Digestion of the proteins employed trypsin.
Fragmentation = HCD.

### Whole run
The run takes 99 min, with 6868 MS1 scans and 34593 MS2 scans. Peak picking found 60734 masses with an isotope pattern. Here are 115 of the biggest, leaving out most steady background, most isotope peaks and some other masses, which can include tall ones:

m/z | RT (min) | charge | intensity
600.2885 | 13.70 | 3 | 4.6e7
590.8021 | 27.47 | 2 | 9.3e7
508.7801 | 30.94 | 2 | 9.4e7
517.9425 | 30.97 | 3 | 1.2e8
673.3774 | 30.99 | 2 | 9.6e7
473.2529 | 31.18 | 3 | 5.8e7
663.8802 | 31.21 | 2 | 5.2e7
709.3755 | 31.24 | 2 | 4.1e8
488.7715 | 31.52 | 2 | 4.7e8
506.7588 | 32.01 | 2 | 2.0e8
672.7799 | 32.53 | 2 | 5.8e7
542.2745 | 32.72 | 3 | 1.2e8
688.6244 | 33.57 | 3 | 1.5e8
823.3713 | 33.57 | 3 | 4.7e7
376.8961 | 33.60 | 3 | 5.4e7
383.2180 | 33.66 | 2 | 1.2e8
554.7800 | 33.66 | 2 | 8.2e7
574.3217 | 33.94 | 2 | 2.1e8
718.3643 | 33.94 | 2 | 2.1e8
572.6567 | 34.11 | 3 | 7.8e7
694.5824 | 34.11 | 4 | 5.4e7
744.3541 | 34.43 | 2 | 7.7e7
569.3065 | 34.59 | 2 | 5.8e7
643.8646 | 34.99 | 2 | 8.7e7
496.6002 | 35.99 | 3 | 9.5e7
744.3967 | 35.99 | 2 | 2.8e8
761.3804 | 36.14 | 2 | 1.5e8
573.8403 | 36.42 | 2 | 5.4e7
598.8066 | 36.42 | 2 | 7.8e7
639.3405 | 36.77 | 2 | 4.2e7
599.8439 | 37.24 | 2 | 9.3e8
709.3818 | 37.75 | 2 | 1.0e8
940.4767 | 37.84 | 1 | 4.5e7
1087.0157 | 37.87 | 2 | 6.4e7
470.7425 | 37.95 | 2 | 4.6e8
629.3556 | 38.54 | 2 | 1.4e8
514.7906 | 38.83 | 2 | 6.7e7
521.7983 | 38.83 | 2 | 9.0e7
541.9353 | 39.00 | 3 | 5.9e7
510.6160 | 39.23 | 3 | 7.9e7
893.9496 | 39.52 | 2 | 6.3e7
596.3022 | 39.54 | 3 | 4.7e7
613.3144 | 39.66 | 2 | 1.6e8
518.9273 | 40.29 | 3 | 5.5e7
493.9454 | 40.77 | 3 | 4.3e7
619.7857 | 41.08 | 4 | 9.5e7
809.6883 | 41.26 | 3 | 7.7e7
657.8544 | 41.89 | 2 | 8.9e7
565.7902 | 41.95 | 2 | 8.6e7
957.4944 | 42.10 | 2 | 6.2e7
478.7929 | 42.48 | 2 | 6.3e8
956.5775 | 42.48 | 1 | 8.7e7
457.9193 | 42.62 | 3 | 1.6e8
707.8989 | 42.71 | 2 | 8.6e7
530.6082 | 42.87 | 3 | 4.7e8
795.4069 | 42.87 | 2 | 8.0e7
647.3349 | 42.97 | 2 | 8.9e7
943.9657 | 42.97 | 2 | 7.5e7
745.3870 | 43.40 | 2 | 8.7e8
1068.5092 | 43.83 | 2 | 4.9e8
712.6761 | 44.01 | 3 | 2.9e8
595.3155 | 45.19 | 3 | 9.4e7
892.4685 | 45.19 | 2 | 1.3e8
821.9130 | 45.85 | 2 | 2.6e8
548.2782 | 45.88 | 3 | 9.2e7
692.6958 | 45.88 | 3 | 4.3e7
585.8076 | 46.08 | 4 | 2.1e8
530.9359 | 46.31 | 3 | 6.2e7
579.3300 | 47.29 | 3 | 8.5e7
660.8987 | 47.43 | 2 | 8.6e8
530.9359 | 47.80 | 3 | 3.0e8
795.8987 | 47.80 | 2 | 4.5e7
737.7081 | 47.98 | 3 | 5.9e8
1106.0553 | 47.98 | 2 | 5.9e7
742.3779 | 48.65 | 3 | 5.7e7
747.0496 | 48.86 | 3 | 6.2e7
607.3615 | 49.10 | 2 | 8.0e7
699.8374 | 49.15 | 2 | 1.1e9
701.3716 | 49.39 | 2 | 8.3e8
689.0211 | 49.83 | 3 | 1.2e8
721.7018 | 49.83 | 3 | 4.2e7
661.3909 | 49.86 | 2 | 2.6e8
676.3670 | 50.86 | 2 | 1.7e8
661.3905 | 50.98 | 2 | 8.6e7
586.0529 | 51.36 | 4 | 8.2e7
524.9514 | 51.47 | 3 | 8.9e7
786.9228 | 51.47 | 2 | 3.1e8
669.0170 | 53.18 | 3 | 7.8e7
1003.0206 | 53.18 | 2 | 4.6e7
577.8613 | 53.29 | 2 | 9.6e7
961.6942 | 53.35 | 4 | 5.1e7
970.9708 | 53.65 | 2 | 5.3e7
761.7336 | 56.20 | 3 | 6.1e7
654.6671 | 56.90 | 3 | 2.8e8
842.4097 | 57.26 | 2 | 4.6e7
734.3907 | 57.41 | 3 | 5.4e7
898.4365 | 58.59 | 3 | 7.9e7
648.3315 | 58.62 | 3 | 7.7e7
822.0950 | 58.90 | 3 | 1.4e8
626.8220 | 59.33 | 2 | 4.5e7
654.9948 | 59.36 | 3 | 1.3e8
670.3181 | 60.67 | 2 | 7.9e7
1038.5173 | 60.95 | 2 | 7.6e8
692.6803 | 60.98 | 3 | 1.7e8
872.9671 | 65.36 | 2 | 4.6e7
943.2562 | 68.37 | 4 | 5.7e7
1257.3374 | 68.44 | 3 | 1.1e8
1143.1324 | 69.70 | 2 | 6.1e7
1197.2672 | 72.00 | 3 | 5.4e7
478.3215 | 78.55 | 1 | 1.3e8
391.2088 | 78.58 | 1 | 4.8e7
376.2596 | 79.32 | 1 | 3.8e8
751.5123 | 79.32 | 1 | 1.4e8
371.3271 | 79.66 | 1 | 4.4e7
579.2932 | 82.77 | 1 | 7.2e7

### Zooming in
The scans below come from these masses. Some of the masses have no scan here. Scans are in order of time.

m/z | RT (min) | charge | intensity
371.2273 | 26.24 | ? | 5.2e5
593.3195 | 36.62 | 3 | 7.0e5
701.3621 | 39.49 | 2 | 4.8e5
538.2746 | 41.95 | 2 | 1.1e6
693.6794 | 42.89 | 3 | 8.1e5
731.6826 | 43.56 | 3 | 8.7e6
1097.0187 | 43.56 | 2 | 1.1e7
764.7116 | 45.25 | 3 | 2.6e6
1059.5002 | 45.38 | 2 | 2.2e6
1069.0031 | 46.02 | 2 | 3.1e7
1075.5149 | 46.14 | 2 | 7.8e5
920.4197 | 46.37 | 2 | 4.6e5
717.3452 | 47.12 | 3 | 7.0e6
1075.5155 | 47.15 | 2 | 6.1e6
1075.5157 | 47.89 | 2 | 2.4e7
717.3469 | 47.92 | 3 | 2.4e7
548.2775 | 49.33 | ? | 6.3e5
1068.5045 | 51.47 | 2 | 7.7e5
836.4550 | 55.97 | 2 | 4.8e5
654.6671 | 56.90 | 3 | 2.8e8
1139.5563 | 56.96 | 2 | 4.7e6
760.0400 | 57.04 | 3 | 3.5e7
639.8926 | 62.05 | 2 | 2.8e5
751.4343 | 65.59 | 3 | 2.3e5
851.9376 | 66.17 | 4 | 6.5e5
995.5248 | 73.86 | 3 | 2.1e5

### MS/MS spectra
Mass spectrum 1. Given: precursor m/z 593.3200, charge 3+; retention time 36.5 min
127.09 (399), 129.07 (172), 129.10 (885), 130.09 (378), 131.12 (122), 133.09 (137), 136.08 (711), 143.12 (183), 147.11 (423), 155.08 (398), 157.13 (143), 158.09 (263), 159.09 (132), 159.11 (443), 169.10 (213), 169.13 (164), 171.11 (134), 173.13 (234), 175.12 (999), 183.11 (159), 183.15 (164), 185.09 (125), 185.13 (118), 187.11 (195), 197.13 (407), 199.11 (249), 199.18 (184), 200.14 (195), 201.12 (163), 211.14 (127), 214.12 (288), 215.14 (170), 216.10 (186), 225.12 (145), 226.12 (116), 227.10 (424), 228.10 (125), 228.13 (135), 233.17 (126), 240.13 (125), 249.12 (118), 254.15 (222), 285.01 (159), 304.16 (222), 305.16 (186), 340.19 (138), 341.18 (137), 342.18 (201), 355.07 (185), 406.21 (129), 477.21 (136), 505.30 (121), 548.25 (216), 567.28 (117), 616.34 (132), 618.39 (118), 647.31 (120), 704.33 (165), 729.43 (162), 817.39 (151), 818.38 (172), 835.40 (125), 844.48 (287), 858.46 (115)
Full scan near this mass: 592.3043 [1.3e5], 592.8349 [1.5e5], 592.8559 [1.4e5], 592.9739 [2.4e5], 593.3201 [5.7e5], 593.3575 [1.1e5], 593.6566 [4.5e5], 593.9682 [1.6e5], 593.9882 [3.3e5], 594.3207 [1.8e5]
Fragment matches: y1-18 = 129.10, y1-17 = 130.09, y1 = 147.11, y4-17^2 = 201.12, b2-17 = 225.12, int AVG = 228.13, int PEL = 340.19, int AVGN = 342.18, b4-17 = 477.21, y5 = 505.30, b5-17 = 548.25, y6 = 618.39, b6-17 = 647.31, b8-17 = 818.38, b8 = 835.40, y8 = 844.48
Sequences that fit:
1. QLDHAVGNVPELSSAIK | 0.90

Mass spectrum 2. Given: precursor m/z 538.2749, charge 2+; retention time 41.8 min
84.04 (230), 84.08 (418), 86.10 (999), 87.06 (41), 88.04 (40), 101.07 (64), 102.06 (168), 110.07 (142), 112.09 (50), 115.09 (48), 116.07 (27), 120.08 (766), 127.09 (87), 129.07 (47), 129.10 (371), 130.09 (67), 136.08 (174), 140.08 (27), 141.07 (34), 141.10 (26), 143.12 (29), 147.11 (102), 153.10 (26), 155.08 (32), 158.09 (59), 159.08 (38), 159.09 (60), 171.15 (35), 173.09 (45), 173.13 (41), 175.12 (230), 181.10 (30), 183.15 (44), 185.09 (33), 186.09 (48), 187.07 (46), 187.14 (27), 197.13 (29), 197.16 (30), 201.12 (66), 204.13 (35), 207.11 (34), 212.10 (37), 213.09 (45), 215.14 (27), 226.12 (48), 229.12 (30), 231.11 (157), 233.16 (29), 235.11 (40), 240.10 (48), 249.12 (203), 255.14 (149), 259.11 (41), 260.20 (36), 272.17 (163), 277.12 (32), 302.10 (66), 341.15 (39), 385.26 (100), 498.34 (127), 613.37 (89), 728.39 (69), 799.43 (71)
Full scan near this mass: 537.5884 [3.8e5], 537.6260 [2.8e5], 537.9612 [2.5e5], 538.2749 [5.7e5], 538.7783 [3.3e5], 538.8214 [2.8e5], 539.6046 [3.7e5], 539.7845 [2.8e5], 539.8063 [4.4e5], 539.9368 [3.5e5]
Fragment matches: E-18 immonium = 84.04, L/I immonium = 86.10, D immonium = 88.04, a1 = 102.06, R-17 immonium = 112.09, F immonium = 120.08, y1-17 = 158.09, int AD-28 = 159.08, y1 = 175.12, int AD = 187.07, int DI-28 = 201.12, int DI = 229.12, a2 = 249.12, y2-17 = 255.14, b2-18 = 259.11, y2 = 272.17, b2 = 277.12, int ADD = 302.10, y3 = 385.26, y4 = 498.34, y5 = 613.37, y6 = 728.39, y7 = 799.43
Sequences that fit:
1. EFADDILPR | 0.99

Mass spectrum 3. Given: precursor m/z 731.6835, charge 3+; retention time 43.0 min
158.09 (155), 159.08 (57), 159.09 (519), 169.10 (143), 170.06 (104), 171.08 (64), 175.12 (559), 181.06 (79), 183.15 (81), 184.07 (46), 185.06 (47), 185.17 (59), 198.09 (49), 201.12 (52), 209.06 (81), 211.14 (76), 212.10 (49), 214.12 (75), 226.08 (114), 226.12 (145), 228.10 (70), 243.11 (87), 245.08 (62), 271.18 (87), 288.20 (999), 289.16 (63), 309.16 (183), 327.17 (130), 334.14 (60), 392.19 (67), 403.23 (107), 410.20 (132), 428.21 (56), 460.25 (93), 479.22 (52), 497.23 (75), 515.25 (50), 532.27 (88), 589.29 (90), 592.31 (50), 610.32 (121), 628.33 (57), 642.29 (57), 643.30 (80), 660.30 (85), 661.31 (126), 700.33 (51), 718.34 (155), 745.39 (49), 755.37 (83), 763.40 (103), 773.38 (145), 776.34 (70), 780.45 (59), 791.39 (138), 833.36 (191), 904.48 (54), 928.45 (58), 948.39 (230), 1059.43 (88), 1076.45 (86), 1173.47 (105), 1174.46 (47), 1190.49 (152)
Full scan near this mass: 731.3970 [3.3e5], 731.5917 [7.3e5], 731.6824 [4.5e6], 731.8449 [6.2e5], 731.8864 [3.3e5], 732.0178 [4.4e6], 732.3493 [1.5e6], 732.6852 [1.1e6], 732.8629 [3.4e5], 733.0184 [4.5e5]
Fragment matches: y1-17 = 158.09, int GT = 159.08, int PA = 169.10, y1 = 175.12, a2 = 183.15, b2 = 211.14, int VN = 214.12, int PAG = 226.12, int NQ = 243.11, int DE = 245.08, y2-17 = 271.18, y2 = 288.20, int PAGT = 327.17, int PAGTT = 428.21, y3 = 460.25, int PAGTTS = 515.25, y4 = 589.29, b7-18 = 610.32, b7 = 628.33, y5-18 = 700.33, y5 = 718.34, a8 = 763.40, b8-18 = 773.38, b8 = 791.39, y6 = 833.36, b9 = 904.48, y7 = 948.39, y8-17 = 1059.43, y8 = 1076.45, y9-17 = 1173.47, y9 = 1190.49
Sequences that fit:
1. IPAGTTSYLVNQDDEED[Carbamidomethyl]LR | 0.15
2. IPAGTTSYLVNQDDE[Carbamidomethyl]EDLR | 0.15
3. IPAGTTSYLVNQDDEE[Carbamidomethyl]DLR | 0.10
4. LPAGTTSYLVNQDDEE[Carbamidomethyl]DLR | 0.10

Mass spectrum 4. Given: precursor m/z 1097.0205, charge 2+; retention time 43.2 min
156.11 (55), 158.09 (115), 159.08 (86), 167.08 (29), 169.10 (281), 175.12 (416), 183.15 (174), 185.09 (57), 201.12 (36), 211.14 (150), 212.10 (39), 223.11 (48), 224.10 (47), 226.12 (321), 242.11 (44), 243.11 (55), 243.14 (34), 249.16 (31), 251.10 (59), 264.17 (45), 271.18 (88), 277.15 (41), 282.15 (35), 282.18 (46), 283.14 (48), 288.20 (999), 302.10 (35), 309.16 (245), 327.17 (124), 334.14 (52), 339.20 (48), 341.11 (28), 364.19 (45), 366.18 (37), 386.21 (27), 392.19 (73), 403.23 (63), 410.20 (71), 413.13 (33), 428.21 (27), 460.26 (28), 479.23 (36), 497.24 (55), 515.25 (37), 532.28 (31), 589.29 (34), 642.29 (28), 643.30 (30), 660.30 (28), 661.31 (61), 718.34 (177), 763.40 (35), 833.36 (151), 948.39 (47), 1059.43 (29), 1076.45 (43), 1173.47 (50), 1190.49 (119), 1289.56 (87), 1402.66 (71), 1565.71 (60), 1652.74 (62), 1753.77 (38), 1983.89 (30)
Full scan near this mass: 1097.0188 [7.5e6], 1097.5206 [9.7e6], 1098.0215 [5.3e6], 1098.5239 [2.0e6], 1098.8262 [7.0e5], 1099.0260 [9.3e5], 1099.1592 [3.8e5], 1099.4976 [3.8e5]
Fragment matches: y1-17 = 158.09, int GT = 159.08, int PA = 169.10, y1 = 175.12, a2 = 183.15, b2 = 211.14, int SY-28 = 223.11, int PAG = 226.12, int NQ = 243.11, int YL-28 = 249.16, int SY = 251.10, b3-18 = 264.17, y2-17 = 271.18, int YL = 277.15, b3 = 282.18, y2 = 288.20, int D[Carbamidomethyl]E = 302.10, int PAGT = 327.17, b4 = 339.20, int SYL = 364.19, y3-17 = 386.21, y3 = 403.23, int PAGTT = 428.21, y4-17 = 515.25, y4 = 532.28, y5-18 = 643.30, y5 = 661.31, y6 = 833.36, y7 = 948.39, y8-17 = 1059.43, y8 = 1076.45, y9-17 = 1173.47, y9 = 1190.49, y10 = 1289.56, y11 = 1402.66, y12 = 1565.71, y13 = 1652.74
Sequences that fit:
1. IPAGTTSYLVNQDD[Carbamidomethyl]EEDLR | 0.30
2. IPAGTTSYLVNQDDE[Carbamidomethyl]EDLR | 0.15
3. IPAGTTSYLVNQDDEE[Carbamidomethyl]DLR | 0.10
4. LPAGTTSYLVNQDDEE[Carbamidomethyl]DLR | 0.10

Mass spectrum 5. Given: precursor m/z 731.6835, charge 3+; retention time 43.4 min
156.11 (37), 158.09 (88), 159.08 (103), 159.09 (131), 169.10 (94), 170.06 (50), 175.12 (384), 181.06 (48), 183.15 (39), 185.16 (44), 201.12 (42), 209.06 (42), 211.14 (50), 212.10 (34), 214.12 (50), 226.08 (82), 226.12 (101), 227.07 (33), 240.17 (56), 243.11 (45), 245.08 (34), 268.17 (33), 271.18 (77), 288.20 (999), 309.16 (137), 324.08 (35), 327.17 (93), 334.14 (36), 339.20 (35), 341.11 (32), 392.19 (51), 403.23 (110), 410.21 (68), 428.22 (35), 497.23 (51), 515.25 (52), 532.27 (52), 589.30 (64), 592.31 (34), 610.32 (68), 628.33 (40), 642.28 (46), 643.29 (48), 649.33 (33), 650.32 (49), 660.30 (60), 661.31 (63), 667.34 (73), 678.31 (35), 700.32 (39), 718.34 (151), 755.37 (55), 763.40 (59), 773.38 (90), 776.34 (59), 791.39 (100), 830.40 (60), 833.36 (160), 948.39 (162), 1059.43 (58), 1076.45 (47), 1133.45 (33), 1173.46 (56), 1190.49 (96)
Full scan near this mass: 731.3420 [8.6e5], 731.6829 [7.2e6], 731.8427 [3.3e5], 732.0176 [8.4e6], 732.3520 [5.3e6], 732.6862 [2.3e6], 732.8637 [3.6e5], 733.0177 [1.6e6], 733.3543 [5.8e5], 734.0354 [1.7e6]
Fragment matches: y1-17 = 158.09, int GT = 159.08, int PA = 169.10, y1 = 175.12, a2 = 183.15, b2 = 211.14, int VN = 214.12, int PAG = 226.12, int ED-18 = 227.07, int NQ = 243.11, int ED = 245.08, y2-17 = 271.18, y2 = 288.20, int PAGT = 327.17, b4 = 339.20, y3 = 403.23, int PAGTT = 428.22, y4-17 = 515.25, y4 = 532.27, b7-18 = 610.32, b7 = 628.33, y5-18 = 700.32, y5 = 718.34, a8 = 763.40, b8-18 = 773.38, b8 = 791.39, y6 = 833.36, y7 = 948.39, y8-17 = 1059.43, y8 = 1076.45, y9-17 = 1173.46, y9 = 1190.49
Sequences that fit:
1. IPAGTTSYLVNQDDE[Carbamidomethyl]EDLR | 0.25
2. IPAGTTSYLVNQDDEE[Carbamidomethyl]DLR | 0.20
3. LPAGTTSYLVNQDDEE[Carbamidomethyl]DLR | 0.20

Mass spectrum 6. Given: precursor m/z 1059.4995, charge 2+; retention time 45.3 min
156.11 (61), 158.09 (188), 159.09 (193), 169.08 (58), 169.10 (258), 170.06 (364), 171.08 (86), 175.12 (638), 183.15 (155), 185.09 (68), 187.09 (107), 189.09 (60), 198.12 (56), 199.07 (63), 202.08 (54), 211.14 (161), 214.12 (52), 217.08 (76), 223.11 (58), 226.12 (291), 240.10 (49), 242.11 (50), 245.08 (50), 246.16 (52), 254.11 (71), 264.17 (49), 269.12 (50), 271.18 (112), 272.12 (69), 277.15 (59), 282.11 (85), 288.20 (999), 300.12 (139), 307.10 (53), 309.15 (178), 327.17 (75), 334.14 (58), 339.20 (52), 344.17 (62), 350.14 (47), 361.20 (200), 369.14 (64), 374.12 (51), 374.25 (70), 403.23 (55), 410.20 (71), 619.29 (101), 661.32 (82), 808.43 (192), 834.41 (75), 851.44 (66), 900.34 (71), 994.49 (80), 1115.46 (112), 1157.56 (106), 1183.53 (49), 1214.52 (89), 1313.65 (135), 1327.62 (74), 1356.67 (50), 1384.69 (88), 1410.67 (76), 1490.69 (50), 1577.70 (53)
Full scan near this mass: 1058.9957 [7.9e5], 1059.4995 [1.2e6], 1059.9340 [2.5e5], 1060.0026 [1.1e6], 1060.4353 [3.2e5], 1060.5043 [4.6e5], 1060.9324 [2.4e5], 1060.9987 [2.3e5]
Fragment matches: y1-17 = 158.09, y1 = 175.12, a2 = 183.15, b2 = 211.14, int PAG = 226.12, b3-18 = 264.17, y2-17 = 271.18, y2 = 288.20, int PAGT = 327.17, b4 = 339.20, int EED = 374.12, y3 = 403.23, y5 = 661.32, y9 = 1115.46, y10 = 1214.52, y11 = 1327.62, y12 = 1490.69, y13 = 1577.70
Sequences that fit:
1. IPAGTTSYLVNQDD[Dehydrated]EEDLR | 0.30
2. LPAGTTSYLVNQDD[Dehydrated]EEDLR | 0.30
3. IPAGTTSYLVNQD[Dehydrated]DEEDLR | 0.30

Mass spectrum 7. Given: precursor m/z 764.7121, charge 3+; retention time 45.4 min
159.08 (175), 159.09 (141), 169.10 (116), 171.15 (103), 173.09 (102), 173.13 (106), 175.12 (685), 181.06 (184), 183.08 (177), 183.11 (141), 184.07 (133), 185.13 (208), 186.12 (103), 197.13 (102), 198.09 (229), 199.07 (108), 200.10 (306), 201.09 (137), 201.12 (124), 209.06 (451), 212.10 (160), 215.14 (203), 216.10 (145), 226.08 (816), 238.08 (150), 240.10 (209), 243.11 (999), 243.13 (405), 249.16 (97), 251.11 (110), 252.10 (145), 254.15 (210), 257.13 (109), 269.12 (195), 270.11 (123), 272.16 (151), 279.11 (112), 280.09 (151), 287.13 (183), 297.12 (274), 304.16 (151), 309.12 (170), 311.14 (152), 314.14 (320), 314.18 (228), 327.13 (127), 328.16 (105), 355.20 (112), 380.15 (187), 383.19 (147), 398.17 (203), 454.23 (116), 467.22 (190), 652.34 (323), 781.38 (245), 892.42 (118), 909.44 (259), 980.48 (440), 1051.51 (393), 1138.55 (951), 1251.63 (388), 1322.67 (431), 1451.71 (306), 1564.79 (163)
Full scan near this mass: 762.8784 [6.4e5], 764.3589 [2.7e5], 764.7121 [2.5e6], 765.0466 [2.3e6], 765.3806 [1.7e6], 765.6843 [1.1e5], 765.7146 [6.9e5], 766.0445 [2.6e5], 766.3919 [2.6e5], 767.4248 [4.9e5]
Fragment matches: int SA = 159.08, int EA-28 = 173.09, int LS-28 = 173.13, y1 = 175.12, int EA-18 = 183.08, int LS-18 = 183.11, int AL = 185.13, int QS-18 = 198.09, int QA = 200.10, int EA = 201.09, int LS = 201.12, int LE-28 = 215.14, int QS = 216.10, b2-17 = 226.08, b2 = 243.11, int LE = 243.13, int SAL-18 = 254.15, int QQ = 257.13, int SAL = 272.16, y2-17 = 287.13, b3-17 = 297.12, y2 = 304.16, int QAQ = 328.16, y3 = 467.22, y4 = 652.34, y5 = 781.38, y6-17 = 892.42, y6 = 909.44, y7 = 980.48, y8 = 1051.51, y9 = 1138.55, y10 = 1251.63, y11 = 1322.67, y12 = 1451.71, y13 = 1564.79
Sequences that fit:
1. NQAQQSALEALSAAQEK[Carbamidomethyl]YER | 0.90

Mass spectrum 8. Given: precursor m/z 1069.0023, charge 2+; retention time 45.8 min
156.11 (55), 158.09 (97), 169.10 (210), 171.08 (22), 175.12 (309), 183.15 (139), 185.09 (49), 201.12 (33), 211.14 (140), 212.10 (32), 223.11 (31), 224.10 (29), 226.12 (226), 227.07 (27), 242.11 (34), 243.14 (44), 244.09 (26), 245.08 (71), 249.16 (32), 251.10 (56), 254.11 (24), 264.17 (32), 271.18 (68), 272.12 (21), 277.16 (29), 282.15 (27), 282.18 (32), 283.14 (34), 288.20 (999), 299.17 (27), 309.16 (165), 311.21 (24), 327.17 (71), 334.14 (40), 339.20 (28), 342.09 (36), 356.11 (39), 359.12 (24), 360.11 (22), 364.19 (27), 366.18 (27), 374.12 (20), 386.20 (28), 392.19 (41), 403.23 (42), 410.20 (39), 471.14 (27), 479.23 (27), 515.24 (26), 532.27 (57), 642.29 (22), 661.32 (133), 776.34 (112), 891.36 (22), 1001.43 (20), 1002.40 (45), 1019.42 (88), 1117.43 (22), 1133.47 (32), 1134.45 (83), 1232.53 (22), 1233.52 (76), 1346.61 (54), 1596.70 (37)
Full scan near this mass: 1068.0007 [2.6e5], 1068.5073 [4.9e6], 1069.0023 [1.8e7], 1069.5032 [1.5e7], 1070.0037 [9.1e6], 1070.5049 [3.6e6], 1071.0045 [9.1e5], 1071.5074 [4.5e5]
Fragment matches: y1-17 = 158.09, int PA = 169.10, y1 = 175.12, a2 = 183.15, b2 = 211.14, int SY-28 = 223.11, int PAG = 226.12, int DE-18 = 227.07, int N[Deamidated]Q = 244.09, int DE = 245.08, int YL-28 = 249.16, int SY = 251.10, b3-18 = 264.17, y2-17 = 271.18, int YL = 277.16, b3 = 282.18, y2 = 288.20, a4 = 311.21, int PAGT = 327.17, b4 = 339.20, int DEE-18 = 356.11, int N[Deamidated]QD = 359.12, int SYL = 364.19, int DEE = 374.12, y3-17 = 386.20, y3 = 403.23, y4-17 = 515.24, y4 = 532.27, y5 = 661.32, y6 = 776.34, y7 = 891.36, y8-18 = 1001.43, y8-17 = 1002.40, y8 = 1019.42, y9-17 = 1117.43, y9 = 1134.45, y10 = 1233.52, y11 = 1346.61, y13 = 1596.70
Sequences that fit:
1. IPAGTTSYLVN[Deamidated]QDDEEDLR | 0.50
2. LPAGTTSYLVN[Deamidated]QDDEEDLR | 0.50

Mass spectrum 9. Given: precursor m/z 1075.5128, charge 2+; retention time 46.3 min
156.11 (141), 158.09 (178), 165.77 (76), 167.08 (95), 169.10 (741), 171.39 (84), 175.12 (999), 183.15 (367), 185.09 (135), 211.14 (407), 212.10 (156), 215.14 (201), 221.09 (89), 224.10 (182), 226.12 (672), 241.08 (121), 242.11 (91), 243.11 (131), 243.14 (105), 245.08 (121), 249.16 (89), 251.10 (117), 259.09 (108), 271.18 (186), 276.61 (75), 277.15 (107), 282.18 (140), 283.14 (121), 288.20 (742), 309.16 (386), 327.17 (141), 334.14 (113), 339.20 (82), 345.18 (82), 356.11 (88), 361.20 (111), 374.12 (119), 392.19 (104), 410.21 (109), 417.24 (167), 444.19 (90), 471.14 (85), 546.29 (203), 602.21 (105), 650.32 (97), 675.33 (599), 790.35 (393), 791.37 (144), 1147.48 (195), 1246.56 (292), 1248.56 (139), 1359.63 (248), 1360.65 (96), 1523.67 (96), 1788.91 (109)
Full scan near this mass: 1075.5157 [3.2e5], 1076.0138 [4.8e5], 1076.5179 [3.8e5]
Fragment matches: -
Sequences that fit: unidentified

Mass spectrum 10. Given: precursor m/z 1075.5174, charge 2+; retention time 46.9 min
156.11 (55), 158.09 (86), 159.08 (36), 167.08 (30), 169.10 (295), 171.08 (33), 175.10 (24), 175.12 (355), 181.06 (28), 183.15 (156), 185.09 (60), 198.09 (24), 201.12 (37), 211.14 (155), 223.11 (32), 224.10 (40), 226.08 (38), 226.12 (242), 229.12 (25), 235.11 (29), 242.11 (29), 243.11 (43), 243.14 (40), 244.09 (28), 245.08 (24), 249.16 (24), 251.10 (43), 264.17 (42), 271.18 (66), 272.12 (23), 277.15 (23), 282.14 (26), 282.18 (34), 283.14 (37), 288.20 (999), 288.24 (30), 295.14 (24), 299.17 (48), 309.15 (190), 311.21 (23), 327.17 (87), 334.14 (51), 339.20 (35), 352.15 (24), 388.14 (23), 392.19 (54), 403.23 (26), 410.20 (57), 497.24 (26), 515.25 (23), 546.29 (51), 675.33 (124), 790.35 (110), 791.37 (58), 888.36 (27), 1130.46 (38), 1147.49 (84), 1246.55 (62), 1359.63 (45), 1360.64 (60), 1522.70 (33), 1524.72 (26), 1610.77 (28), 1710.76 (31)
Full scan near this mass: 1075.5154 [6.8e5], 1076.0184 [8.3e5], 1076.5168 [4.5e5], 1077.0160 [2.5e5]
Fragment matches: y1-17 = 158.09, int GT = 159.08, int PA = 169.10, y1 = 175.12, a2 = 183.15, int DL-28 = 201.12, b2 = 211.14, int SY-28 = 223.11, int PAG = 226.12, int DL = 229.12, int NQ = 243.11, int QD = 244.09, int DE = 245.08, int YL-28 = 249.16, int SY = 251.10, b3-18 = 264.17, y2-17 = 271.18, int YL = 277.15, b3 = 282.18, y2 = 288.20, a4 = 311.21, int PAGT = 327.17, int TSY-18 = 334.14, b4 = 339.20, int TSY = 352.15, int DEE[Methyl] = 388.14, y3 = 403.23, y4 = 546.29, y5 = 675.33, y6 = 790.35, y7-17 = 888.36, y9-17 = 1130.46, y9 = 1147.49, y10 = 1246.55, y11 = 1359.63, y11 isotope = 1360.64, y12 = 1522.70
Sequences that fit:
1. IPAGTTSYLVNQDDEE[Methyl]DLR | 0.45
2. LPAGTTSYLVNQDDEE[Methyl]DLR | 0.45

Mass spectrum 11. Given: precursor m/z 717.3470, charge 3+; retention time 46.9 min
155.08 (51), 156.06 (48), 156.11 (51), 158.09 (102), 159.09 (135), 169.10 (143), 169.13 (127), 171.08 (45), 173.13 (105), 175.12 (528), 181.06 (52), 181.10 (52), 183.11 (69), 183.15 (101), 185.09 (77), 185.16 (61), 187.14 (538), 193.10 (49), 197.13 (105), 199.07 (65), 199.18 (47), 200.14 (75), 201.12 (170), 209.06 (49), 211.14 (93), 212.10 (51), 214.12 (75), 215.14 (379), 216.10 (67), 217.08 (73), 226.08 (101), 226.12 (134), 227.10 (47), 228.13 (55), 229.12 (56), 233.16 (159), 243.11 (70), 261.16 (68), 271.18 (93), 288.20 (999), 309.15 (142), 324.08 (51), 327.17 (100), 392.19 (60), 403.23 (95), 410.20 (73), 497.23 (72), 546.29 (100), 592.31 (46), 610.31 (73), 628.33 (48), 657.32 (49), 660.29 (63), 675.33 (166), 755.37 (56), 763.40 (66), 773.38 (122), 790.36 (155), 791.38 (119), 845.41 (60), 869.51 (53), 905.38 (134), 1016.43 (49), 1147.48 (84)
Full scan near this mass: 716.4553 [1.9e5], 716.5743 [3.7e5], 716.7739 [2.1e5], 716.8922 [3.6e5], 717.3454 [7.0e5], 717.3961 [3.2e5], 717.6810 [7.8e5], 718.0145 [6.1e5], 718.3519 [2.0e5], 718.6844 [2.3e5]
Fragment matches: y1-17 = 158.09, int PA = 169.10, y1 = 175.12, a2 = 183.15, int DL-28 = 201.12, b2 = 211.14, int VN = 214.12, int PAG = 226.12, int DL = 229.12, int NQ = 243.11, y2-17 = 271.18, y2 = 288.20, int PAGT = 327.17, y3 = 403.23, y4 = 546.29, b7-18 = 610.31, b7 = 628.33, y5-18 = 657.32, y5 = 675.33, b8-18 = 773.38, y6 = 790.36, y7 = 905.38, y9 = 1147.48
Sequences that fit:
1. IPAGTTSYLVNQDDEE[Methyl]DLR | 0.40
2. LPAGTTSYLVNQDDEE[Methyl]DLR | 0.40

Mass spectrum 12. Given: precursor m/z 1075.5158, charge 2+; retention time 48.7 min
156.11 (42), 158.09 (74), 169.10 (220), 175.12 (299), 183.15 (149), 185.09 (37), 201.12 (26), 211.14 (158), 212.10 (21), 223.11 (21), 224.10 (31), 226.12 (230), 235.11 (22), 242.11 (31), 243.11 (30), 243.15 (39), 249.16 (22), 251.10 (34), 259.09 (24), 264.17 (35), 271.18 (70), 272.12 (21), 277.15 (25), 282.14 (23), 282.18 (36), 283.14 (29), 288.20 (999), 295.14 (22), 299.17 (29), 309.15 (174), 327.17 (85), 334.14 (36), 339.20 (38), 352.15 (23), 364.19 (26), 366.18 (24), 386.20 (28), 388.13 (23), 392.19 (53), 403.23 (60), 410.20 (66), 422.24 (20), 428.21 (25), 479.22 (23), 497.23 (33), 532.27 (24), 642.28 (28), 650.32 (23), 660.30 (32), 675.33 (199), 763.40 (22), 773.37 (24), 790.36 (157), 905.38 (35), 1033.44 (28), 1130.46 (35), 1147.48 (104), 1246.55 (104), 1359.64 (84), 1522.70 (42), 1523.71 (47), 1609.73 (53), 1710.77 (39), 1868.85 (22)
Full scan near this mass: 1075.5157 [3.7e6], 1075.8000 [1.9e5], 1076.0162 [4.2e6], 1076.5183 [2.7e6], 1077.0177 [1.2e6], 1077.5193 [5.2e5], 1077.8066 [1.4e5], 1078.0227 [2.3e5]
Fragment matches: y1-17 = 158.09, int PA = 169.10, y1 = 175.12, a2 = 183.15, b2 = 211.14, int SY-28 = 223.11, int PAG = 226.12, int NQ = 243.11, int YL-28 = 249.16, int SY = 251.10, int DE[Methyl] = 259.09, b3-18 = 264.17, y2-17 = 271.18, int YL = 277.15, b3 = 282.18, y2 = 288.20, int PAGT = 327.17, int TSY-18 = 334.14, b4 = 339.20, int TSY = 352.15, int SYL = 364.19, y3-17 = 386.20, int DE[Methyl]E = 388.13, y3 = 403.23, b5-18 = 422.24, int PAGTT = 428.21, y4 = 532.27, y5 = 675.33, y6 = 790.36, y7 = 905.38, y8 = 1033.44, y9-17 = 1130.46, y9 = 1147.48, y10 = 1246.55, y11 = 1359.64, y12 = 1522.70, y12 isotope = 1523.71, y13 = 1609.73, y14 = 1710.77, y16 = 1868.85
Sequences that fit:
1. IPAGTTSYLVNQDDE[Methyl]EDLR | 0.45
2. LPAGTTSYLVNQDDE[Methyl]EDLR | 0.45

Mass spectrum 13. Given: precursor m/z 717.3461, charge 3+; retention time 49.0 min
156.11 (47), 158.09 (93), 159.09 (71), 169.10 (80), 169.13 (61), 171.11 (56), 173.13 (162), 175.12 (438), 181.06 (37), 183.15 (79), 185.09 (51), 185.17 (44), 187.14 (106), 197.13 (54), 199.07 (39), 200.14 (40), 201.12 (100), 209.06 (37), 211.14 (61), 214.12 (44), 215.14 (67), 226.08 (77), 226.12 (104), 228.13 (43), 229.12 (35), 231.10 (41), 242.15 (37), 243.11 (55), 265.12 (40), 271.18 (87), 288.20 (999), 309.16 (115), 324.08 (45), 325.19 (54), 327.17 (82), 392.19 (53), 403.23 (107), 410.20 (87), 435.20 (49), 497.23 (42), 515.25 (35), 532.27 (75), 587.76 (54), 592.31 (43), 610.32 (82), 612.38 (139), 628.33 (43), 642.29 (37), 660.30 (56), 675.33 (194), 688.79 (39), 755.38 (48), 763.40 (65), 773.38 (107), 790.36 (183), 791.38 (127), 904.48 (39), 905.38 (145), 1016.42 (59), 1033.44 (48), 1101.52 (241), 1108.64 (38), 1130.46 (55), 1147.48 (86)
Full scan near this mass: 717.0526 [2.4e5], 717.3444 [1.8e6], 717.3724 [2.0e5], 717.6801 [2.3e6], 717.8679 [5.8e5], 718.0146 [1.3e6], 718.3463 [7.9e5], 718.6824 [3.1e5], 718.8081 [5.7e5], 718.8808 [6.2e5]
Fragment matches: y1-17 = 158.09, int PA = 169.10, y1 = 175.12, a2 = 183.15, int DL-28 = 201.12, b2 = 211.14, int VN = 214.12, int PAG = 226.12, int DL = 229.12, int NQ = 243.11, y2-17 = 271.18, y2 = 288.20, int PAGT = 327.17, y3 = 403.23, y4-17 = 515.25, y4 = 532.27, b7-18 = 610.32, b7 = 628.33, y5 = 675.33, a8 = 763.40, b8-18 = 773.38, y6 = 790.36, b8 = 791.38, b9 = 904.48, y7 = 905.38, y8-17 = 1016.42, y8 = 1033.44, y9-17 = 1130.46, y9 = 1147.48
Sequences that fit:
1. IPAGTTSYLVNQDDE[Methyl]EDLR | 0.45
2. LPAGTTSYLVNQDDE[Methyl]EDLR | 0.45

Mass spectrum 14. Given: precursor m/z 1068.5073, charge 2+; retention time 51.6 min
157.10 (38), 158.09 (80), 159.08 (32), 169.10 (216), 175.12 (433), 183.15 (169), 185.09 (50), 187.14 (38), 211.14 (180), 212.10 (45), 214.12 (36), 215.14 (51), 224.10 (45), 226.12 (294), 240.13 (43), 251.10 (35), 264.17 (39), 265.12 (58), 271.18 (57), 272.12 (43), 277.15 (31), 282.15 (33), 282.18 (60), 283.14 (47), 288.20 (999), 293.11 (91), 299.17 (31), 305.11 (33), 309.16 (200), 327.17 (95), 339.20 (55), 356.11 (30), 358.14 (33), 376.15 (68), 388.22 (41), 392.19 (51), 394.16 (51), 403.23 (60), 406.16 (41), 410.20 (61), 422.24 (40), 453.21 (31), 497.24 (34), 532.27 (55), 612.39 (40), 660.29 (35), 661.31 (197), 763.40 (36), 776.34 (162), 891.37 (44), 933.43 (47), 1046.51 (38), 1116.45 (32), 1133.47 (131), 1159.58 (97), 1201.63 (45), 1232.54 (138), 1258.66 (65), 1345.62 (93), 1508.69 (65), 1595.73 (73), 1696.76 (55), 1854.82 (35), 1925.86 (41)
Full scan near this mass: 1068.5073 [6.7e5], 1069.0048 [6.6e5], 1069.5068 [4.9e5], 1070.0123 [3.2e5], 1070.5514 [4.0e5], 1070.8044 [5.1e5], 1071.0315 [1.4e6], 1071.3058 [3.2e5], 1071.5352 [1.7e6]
Fragment matches: y1-17 = 158.09, int GT = 159.08, int PA = 169.10, y1 = 175.12, a2 = 183.15, b2 = 211.14, int VN = 214.12, int PAG = 226.12, int SY = 251.10, b3-18 = 264.17, y2-17 = 271.18, int YL = 277.15, b3 = 282.18, y2 = 288.20, int PAGT = 327.17, b4 = 339.20, int NQD = 358.14, y3 = 403.23, b5-18 = 422.24, y4 = 532.27, y5 = 661.31, y6 = 776.34, y7 = 891.37, y9-17 = 1116.45, y9 = 1133.47, y10 = 1232.54, y11 = 1345.62, y12 = 1508.69, y13 = 1595.73, y14 = 1696.76, y16 = 1854.82, y17 = 1925.86
Sequences that fit:
1. IPAGTTSYLVNQDDEEDLR | 0.50
2. LPAGTTSYLVNQDDEEDLR | 0.50

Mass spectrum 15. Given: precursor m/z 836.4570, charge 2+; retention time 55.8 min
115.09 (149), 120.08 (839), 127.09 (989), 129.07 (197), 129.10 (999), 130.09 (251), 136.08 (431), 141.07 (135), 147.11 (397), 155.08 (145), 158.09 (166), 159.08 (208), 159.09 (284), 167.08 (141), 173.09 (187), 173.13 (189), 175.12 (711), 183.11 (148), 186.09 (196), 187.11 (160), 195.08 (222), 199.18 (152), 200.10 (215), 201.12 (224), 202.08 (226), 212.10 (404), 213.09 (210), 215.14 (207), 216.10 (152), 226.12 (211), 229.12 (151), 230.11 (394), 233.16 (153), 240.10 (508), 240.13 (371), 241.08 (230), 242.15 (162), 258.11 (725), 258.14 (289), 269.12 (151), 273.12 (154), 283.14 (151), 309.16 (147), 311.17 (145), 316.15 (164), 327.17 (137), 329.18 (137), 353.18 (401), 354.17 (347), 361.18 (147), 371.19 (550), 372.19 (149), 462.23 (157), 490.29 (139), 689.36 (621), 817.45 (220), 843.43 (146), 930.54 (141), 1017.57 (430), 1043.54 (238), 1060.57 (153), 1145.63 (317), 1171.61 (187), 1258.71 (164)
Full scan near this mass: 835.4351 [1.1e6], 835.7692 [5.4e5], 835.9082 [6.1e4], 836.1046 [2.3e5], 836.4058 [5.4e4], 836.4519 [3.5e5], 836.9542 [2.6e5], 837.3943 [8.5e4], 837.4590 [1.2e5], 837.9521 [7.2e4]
Fragment matches: -
Sequences that fit: not identified

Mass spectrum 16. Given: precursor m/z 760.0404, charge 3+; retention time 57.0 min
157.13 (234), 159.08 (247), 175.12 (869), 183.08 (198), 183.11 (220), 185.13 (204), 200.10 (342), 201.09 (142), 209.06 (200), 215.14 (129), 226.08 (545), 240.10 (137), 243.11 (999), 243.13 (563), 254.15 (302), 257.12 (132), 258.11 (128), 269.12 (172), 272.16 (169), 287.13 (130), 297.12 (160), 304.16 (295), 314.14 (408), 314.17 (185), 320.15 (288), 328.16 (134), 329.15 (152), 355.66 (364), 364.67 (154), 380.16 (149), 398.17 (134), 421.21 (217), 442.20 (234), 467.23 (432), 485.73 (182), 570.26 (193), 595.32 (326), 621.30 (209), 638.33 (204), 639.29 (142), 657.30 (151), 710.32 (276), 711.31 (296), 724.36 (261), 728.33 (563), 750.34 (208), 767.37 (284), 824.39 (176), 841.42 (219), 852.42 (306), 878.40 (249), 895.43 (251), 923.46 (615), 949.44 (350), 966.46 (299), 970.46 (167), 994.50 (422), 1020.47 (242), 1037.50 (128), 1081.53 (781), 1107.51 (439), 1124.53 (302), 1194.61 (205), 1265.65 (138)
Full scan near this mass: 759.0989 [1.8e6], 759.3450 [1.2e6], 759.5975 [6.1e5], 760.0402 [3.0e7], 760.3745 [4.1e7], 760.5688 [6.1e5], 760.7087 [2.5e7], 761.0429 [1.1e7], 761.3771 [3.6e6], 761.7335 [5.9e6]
Fragment matches: -
Sequences that fit: unidentified

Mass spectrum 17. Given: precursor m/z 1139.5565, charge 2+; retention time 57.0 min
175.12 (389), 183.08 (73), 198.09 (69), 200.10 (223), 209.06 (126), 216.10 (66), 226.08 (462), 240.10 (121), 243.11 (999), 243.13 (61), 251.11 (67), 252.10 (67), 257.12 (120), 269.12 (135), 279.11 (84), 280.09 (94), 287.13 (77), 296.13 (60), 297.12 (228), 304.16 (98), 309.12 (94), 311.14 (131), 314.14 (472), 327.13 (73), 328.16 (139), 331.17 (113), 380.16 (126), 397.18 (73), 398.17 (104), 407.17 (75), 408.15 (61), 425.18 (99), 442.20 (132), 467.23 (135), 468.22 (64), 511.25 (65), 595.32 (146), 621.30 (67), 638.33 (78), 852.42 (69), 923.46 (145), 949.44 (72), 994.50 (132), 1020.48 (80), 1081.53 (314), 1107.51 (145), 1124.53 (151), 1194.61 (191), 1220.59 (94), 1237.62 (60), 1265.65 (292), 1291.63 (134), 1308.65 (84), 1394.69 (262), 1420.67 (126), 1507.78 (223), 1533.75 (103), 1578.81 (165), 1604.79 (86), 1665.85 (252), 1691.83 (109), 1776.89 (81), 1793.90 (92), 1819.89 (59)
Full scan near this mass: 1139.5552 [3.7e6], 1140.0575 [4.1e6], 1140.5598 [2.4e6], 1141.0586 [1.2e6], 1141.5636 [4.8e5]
Fragment matches: -
Sequences that fit: unknown

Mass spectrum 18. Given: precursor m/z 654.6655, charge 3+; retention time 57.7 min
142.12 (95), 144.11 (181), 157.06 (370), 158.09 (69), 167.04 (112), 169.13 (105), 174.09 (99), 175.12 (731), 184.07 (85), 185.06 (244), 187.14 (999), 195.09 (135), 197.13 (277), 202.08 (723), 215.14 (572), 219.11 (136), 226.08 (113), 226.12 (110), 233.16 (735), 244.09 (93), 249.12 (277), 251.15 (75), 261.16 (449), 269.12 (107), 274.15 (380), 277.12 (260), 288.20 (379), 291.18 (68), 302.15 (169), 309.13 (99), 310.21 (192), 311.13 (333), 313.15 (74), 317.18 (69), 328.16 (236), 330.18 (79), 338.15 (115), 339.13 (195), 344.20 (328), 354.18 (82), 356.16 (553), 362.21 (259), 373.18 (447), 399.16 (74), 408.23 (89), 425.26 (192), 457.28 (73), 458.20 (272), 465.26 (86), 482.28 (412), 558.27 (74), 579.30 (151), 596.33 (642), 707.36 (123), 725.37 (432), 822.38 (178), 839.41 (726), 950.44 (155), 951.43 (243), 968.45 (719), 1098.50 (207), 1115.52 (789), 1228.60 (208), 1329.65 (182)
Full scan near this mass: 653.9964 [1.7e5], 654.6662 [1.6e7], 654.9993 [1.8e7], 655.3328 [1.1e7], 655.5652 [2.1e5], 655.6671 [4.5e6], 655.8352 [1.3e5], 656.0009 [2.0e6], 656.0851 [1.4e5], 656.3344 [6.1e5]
Fragment matches: y1-17 = 158.09, a2 = 174.09, y1 = 175.12, b2-18 = 184.07, b2-17 = 185.06, int TL-28 = 187.14, int GH = 195.09, int TL-18 = 197.13, b2 = 202.08, int TL = 215.14, int EN-18 = 226.08, int LF-28 = 233.16, int EN = 244.09, int FE-28 = 249.12, int HI = 251.15, int LF = 261.16, int FE = 277.12, y2 = 288.20, int NGH = 309.13, int TLF-18 = 344.20, y6-18^2 = 354.18, int TLF = 362.21, y3-17 = 408.23, y3 = 425.26, y4-17 = 465.26, y4 = 482.28, y9^2 = 558.27, y5-17 = 579.30, y5 = 596.33, y6-18 = 707.36, y6 = 725.37, y7-17 = 822.38, y7 = 839.41, y8-18 = 950.44, y8-17 = 951.43, y8 = 968.45, y9-17 = 1098.50, y9 = 1115.52, y10 = 1228.60, y11 = 1329.65
Sequences that fit:
1. SNRFQTLFENENGHIR | 0.90

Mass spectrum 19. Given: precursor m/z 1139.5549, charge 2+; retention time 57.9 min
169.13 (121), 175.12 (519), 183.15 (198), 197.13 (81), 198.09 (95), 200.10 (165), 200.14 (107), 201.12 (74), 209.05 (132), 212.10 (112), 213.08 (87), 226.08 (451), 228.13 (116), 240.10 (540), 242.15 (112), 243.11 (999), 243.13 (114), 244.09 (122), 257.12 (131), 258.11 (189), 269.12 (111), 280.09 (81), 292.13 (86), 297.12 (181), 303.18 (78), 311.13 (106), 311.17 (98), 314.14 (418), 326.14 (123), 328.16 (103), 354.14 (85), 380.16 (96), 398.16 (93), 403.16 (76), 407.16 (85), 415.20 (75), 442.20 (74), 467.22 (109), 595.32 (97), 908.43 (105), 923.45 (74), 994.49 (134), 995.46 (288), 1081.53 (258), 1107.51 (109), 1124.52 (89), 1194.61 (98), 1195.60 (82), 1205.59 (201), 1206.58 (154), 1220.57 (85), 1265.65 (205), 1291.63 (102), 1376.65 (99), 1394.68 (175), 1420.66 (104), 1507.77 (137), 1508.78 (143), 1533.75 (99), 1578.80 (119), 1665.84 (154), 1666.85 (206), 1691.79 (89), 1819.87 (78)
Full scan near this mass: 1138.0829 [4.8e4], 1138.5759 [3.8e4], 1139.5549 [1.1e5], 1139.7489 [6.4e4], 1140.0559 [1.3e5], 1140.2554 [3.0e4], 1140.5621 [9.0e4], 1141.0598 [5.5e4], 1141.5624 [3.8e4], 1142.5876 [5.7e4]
Fragment matches: -
Sequences that fit: no peptide assigned

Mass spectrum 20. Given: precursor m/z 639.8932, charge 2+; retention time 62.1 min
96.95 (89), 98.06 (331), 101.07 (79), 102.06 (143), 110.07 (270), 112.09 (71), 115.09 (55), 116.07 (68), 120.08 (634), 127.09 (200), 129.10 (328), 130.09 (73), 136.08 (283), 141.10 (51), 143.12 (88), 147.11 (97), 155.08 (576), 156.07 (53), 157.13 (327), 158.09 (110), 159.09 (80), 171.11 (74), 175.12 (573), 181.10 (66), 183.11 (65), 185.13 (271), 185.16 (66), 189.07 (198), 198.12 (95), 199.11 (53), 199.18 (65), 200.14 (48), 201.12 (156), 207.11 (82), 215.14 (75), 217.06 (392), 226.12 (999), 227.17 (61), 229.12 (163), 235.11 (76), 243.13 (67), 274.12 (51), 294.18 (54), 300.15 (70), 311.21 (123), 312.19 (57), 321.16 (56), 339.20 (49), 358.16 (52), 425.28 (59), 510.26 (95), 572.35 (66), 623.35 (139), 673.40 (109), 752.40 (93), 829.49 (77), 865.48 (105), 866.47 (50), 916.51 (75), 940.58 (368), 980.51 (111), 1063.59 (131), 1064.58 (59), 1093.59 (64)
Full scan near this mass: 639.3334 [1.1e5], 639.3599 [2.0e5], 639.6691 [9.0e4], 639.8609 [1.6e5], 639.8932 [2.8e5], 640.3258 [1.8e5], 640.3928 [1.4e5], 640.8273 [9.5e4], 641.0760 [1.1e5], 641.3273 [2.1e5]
Fragment matches: R-17 immonium = 112.09, a2 = 127.09, b2 = 155.08, y1-17 = 158.09, y1 = 175.12, a3 = 198.12, b3 = 226.12, a4 = 311.21, b4 = 339.20, int LPTI = 425.28, y8 = 940.58
Sequences that fit:
1. PGALPTILLLDR | 0.45

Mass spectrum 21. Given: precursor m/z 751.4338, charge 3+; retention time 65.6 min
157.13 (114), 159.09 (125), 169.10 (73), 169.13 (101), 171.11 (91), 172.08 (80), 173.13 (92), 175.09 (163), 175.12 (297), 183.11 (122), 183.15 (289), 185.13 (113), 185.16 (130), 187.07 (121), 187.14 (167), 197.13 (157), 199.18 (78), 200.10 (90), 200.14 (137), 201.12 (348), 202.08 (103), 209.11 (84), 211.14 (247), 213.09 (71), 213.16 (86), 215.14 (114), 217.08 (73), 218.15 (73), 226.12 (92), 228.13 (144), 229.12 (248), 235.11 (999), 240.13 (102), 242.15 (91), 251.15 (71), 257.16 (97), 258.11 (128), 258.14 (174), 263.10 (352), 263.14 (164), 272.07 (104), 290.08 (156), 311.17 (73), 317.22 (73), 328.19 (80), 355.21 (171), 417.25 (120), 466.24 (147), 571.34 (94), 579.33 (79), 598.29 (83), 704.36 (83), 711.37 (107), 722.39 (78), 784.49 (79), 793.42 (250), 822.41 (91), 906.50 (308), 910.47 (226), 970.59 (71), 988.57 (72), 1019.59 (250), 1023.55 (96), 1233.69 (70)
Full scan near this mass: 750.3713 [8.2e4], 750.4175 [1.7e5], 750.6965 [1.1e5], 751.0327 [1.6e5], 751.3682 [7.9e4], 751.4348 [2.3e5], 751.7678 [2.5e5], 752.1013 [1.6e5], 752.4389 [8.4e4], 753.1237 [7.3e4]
Fragment matches: y2-18 = 200.14, a2 = 201.12, y2 = 218.15, b2 = 229.12, int GAL = 242.15, b3 = 328.19, y3 = 355.21, y4-18 = 466.24, y5 = 598.29, b7-18 = 704.36, y6 = 711.37, b7 = 722.39, b8 = 793.42, y7-17 = 822.41, b9 = 906.50, y8 = 910.47, b10 = 1019.59, y9 = 1023.55, y11 = 1233.69
Sequences that fit:
1. DLVLSHGALLPLLAQLNEHAK | 0.50
2. DLVLSHGALIPLLAQLNEHAK | 0.50

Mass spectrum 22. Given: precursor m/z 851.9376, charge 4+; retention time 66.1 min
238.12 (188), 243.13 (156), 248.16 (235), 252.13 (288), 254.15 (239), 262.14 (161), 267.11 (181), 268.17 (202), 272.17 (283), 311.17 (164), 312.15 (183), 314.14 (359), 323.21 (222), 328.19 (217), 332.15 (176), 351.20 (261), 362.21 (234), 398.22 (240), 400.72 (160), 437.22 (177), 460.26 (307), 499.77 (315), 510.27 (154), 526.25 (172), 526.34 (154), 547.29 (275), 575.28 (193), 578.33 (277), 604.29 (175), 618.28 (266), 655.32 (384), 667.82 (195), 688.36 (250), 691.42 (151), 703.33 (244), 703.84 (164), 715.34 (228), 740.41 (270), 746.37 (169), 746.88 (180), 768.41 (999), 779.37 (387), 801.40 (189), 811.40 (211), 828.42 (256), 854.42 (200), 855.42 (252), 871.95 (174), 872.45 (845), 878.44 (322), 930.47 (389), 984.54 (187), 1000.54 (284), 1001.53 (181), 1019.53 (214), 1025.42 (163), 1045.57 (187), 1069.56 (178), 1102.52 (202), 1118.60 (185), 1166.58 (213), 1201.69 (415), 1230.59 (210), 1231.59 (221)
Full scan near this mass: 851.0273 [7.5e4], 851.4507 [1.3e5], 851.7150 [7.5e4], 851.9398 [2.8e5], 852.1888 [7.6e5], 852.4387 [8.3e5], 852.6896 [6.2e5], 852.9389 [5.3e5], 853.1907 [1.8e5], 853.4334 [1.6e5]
Fragment matches: y2 = 248.16, int TET-18 = 314.14, int TET = 332.15, y3 = 362.21, b10^2 = 499.77, y5 = 547.29, b7 = 715.34, y14^2 = 746.37, b8-17 = 811.40, b8 = 828.42, y8-17 = 855.42, y8 = 872.45, y9 = 1000.54, b11 = 1069.56
Sequences that fit:
1. VQGK[Carbamyl]GSDILGAVTETVSDIGSSM[Oxidation]IKPIDNANTK | 0.25
2. [Carbamyl]-VQGKGSDILGAVTETVSDIGSSM[Oxidation]IKPIDNANTK | 0.15

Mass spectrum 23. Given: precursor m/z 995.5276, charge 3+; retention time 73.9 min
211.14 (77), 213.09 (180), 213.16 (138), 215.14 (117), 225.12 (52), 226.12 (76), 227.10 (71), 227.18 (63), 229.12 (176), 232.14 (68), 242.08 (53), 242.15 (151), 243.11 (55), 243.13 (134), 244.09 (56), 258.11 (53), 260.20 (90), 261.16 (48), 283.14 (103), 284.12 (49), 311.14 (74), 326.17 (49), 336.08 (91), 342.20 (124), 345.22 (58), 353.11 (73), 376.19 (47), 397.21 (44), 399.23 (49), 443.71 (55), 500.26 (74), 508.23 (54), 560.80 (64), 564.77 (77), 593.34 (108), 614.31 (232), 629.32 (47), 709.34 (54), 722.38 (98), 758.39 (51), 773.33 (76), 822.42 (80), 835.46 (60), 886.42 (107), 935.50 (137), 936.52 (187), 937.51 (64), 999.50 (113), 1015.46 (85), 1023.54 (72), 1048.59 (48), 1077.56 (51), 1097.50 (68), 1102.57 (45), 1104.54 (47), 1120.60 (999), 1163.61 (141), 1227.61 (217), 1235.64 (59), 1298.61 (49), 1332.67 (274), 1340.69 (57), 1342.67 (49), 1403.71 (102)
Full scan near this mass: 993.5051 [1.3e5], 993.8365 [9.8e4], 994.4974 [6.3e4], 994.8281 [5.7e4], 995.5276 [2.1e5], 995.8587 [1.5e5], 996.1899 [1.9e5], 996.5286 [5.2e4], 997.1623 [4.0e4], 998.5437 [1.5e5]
Fragment matches: int PD = 213.09, b2 = 213.16, int TL = 215.14, int LE-18 = 225.12, int LL = 227.18, int LD = 229.12, y2 = 232.14, int LQ = 242.15, int LE = 243.13, int FL = 261.16, int APD = 284.12, b3 = 342.20, y3 = 345.22, int PSTL = 399.23, b7^2 = 443.71, b8^2 = 500.26, y10^2 = 560.80, y5 = 593.34, b10^2 = 614.31, b6-64 = 709.34, y6 = 722.38, b6 = 773.33, b7-64 = 822.42, y7 = 835.46, b7 = 886.42, b8-64 = 935.50, y8 = 936.52, b8 = 999.50, y9 = 1023.54, b9-64 = 1048.59, y10 = 1120.60, b10-64 = 1163.61, b10 = 1227.61, y11 = 1235.64, y12 = 1332.67, b11 = 1340.69, y13 = 1403.71
Sequences that fit:
1. VLEM[Oxidation]M[Oxidation]HLLLDILQAPDPSTLETFLGR | 0.75
2. VLEM[Oxidation]M[Oxidation]HLLLDLLQAPDPSTLETFLGR | 0.15

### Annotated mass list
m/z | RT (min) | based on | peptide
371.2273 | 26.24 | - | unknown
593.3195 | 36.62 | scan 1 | QLDHAVGNVPELSSAIK
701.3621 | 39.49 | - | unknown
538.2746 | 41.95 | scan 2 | EFADDILPR
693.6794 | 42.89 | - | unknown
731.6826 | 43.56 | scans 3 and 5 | IPAGTTSYLVNQDDE[Carbamidomethyl]EDLR (only a guess)
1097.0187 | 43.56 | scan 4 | IPAGTTSYLVNQDD[Carbamidomethyl]EEDLR (only a guess)
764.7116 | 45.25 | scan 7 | NQAQQSALEALSAAQEK[Carbamidomethyl]YER
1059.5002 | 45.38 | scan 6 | IPAGTTSYLVNQDD[Dehydrated]EEDLR (site uncertain)
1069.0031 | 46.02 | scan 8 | IPAGTTSYLVN[Deamidated]QDDEEDLR (I or L uncertain)
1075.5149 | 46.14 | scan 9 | unknown
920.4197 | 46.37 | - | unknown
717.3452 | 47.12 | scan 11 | IPAGTTSYLVNQDDEE[Methyl]DLR (I or L uncertain)
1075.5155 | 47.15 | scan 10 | IPAGTTSYLVNQDDEE[Methyl]DLR (I or L uncertain)
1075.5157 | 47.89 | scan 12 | IPAGTTSYLVNQDDE[Methyl]EDLR (I or L uncertain)
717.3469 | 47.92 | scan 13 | IPAGTTSYLVNQDDE[Methyl]EDLR (I or L uncertain)
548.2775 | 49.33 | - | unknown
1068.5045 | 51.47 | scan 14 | IPAGTTSYLVNQDDEEDLR (I or L uncertain)
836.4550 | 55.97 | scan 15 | unknown
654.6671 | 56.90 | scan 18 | SNRFQTLFENENGHIR
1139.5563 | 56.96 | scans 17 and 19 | unknown
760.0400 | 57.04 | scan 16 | unknown
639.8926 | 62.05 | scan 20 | PGALPTILLLDR (only a guess)
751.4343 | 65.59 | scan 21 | DLVLSHGALLPLLAQLNEHAK (I or L uncertain)
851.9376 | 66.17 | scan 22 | VQGK[Carbamyl]GSDILGAVTETVSDIGSSM[Oxidation]IKPIDNANTK (only a guess)
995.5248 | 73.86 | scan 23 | VLEM[Oxidation]M[Oxidation]HLLLDILQAPDPSTLETFLGR (I or L uncertain)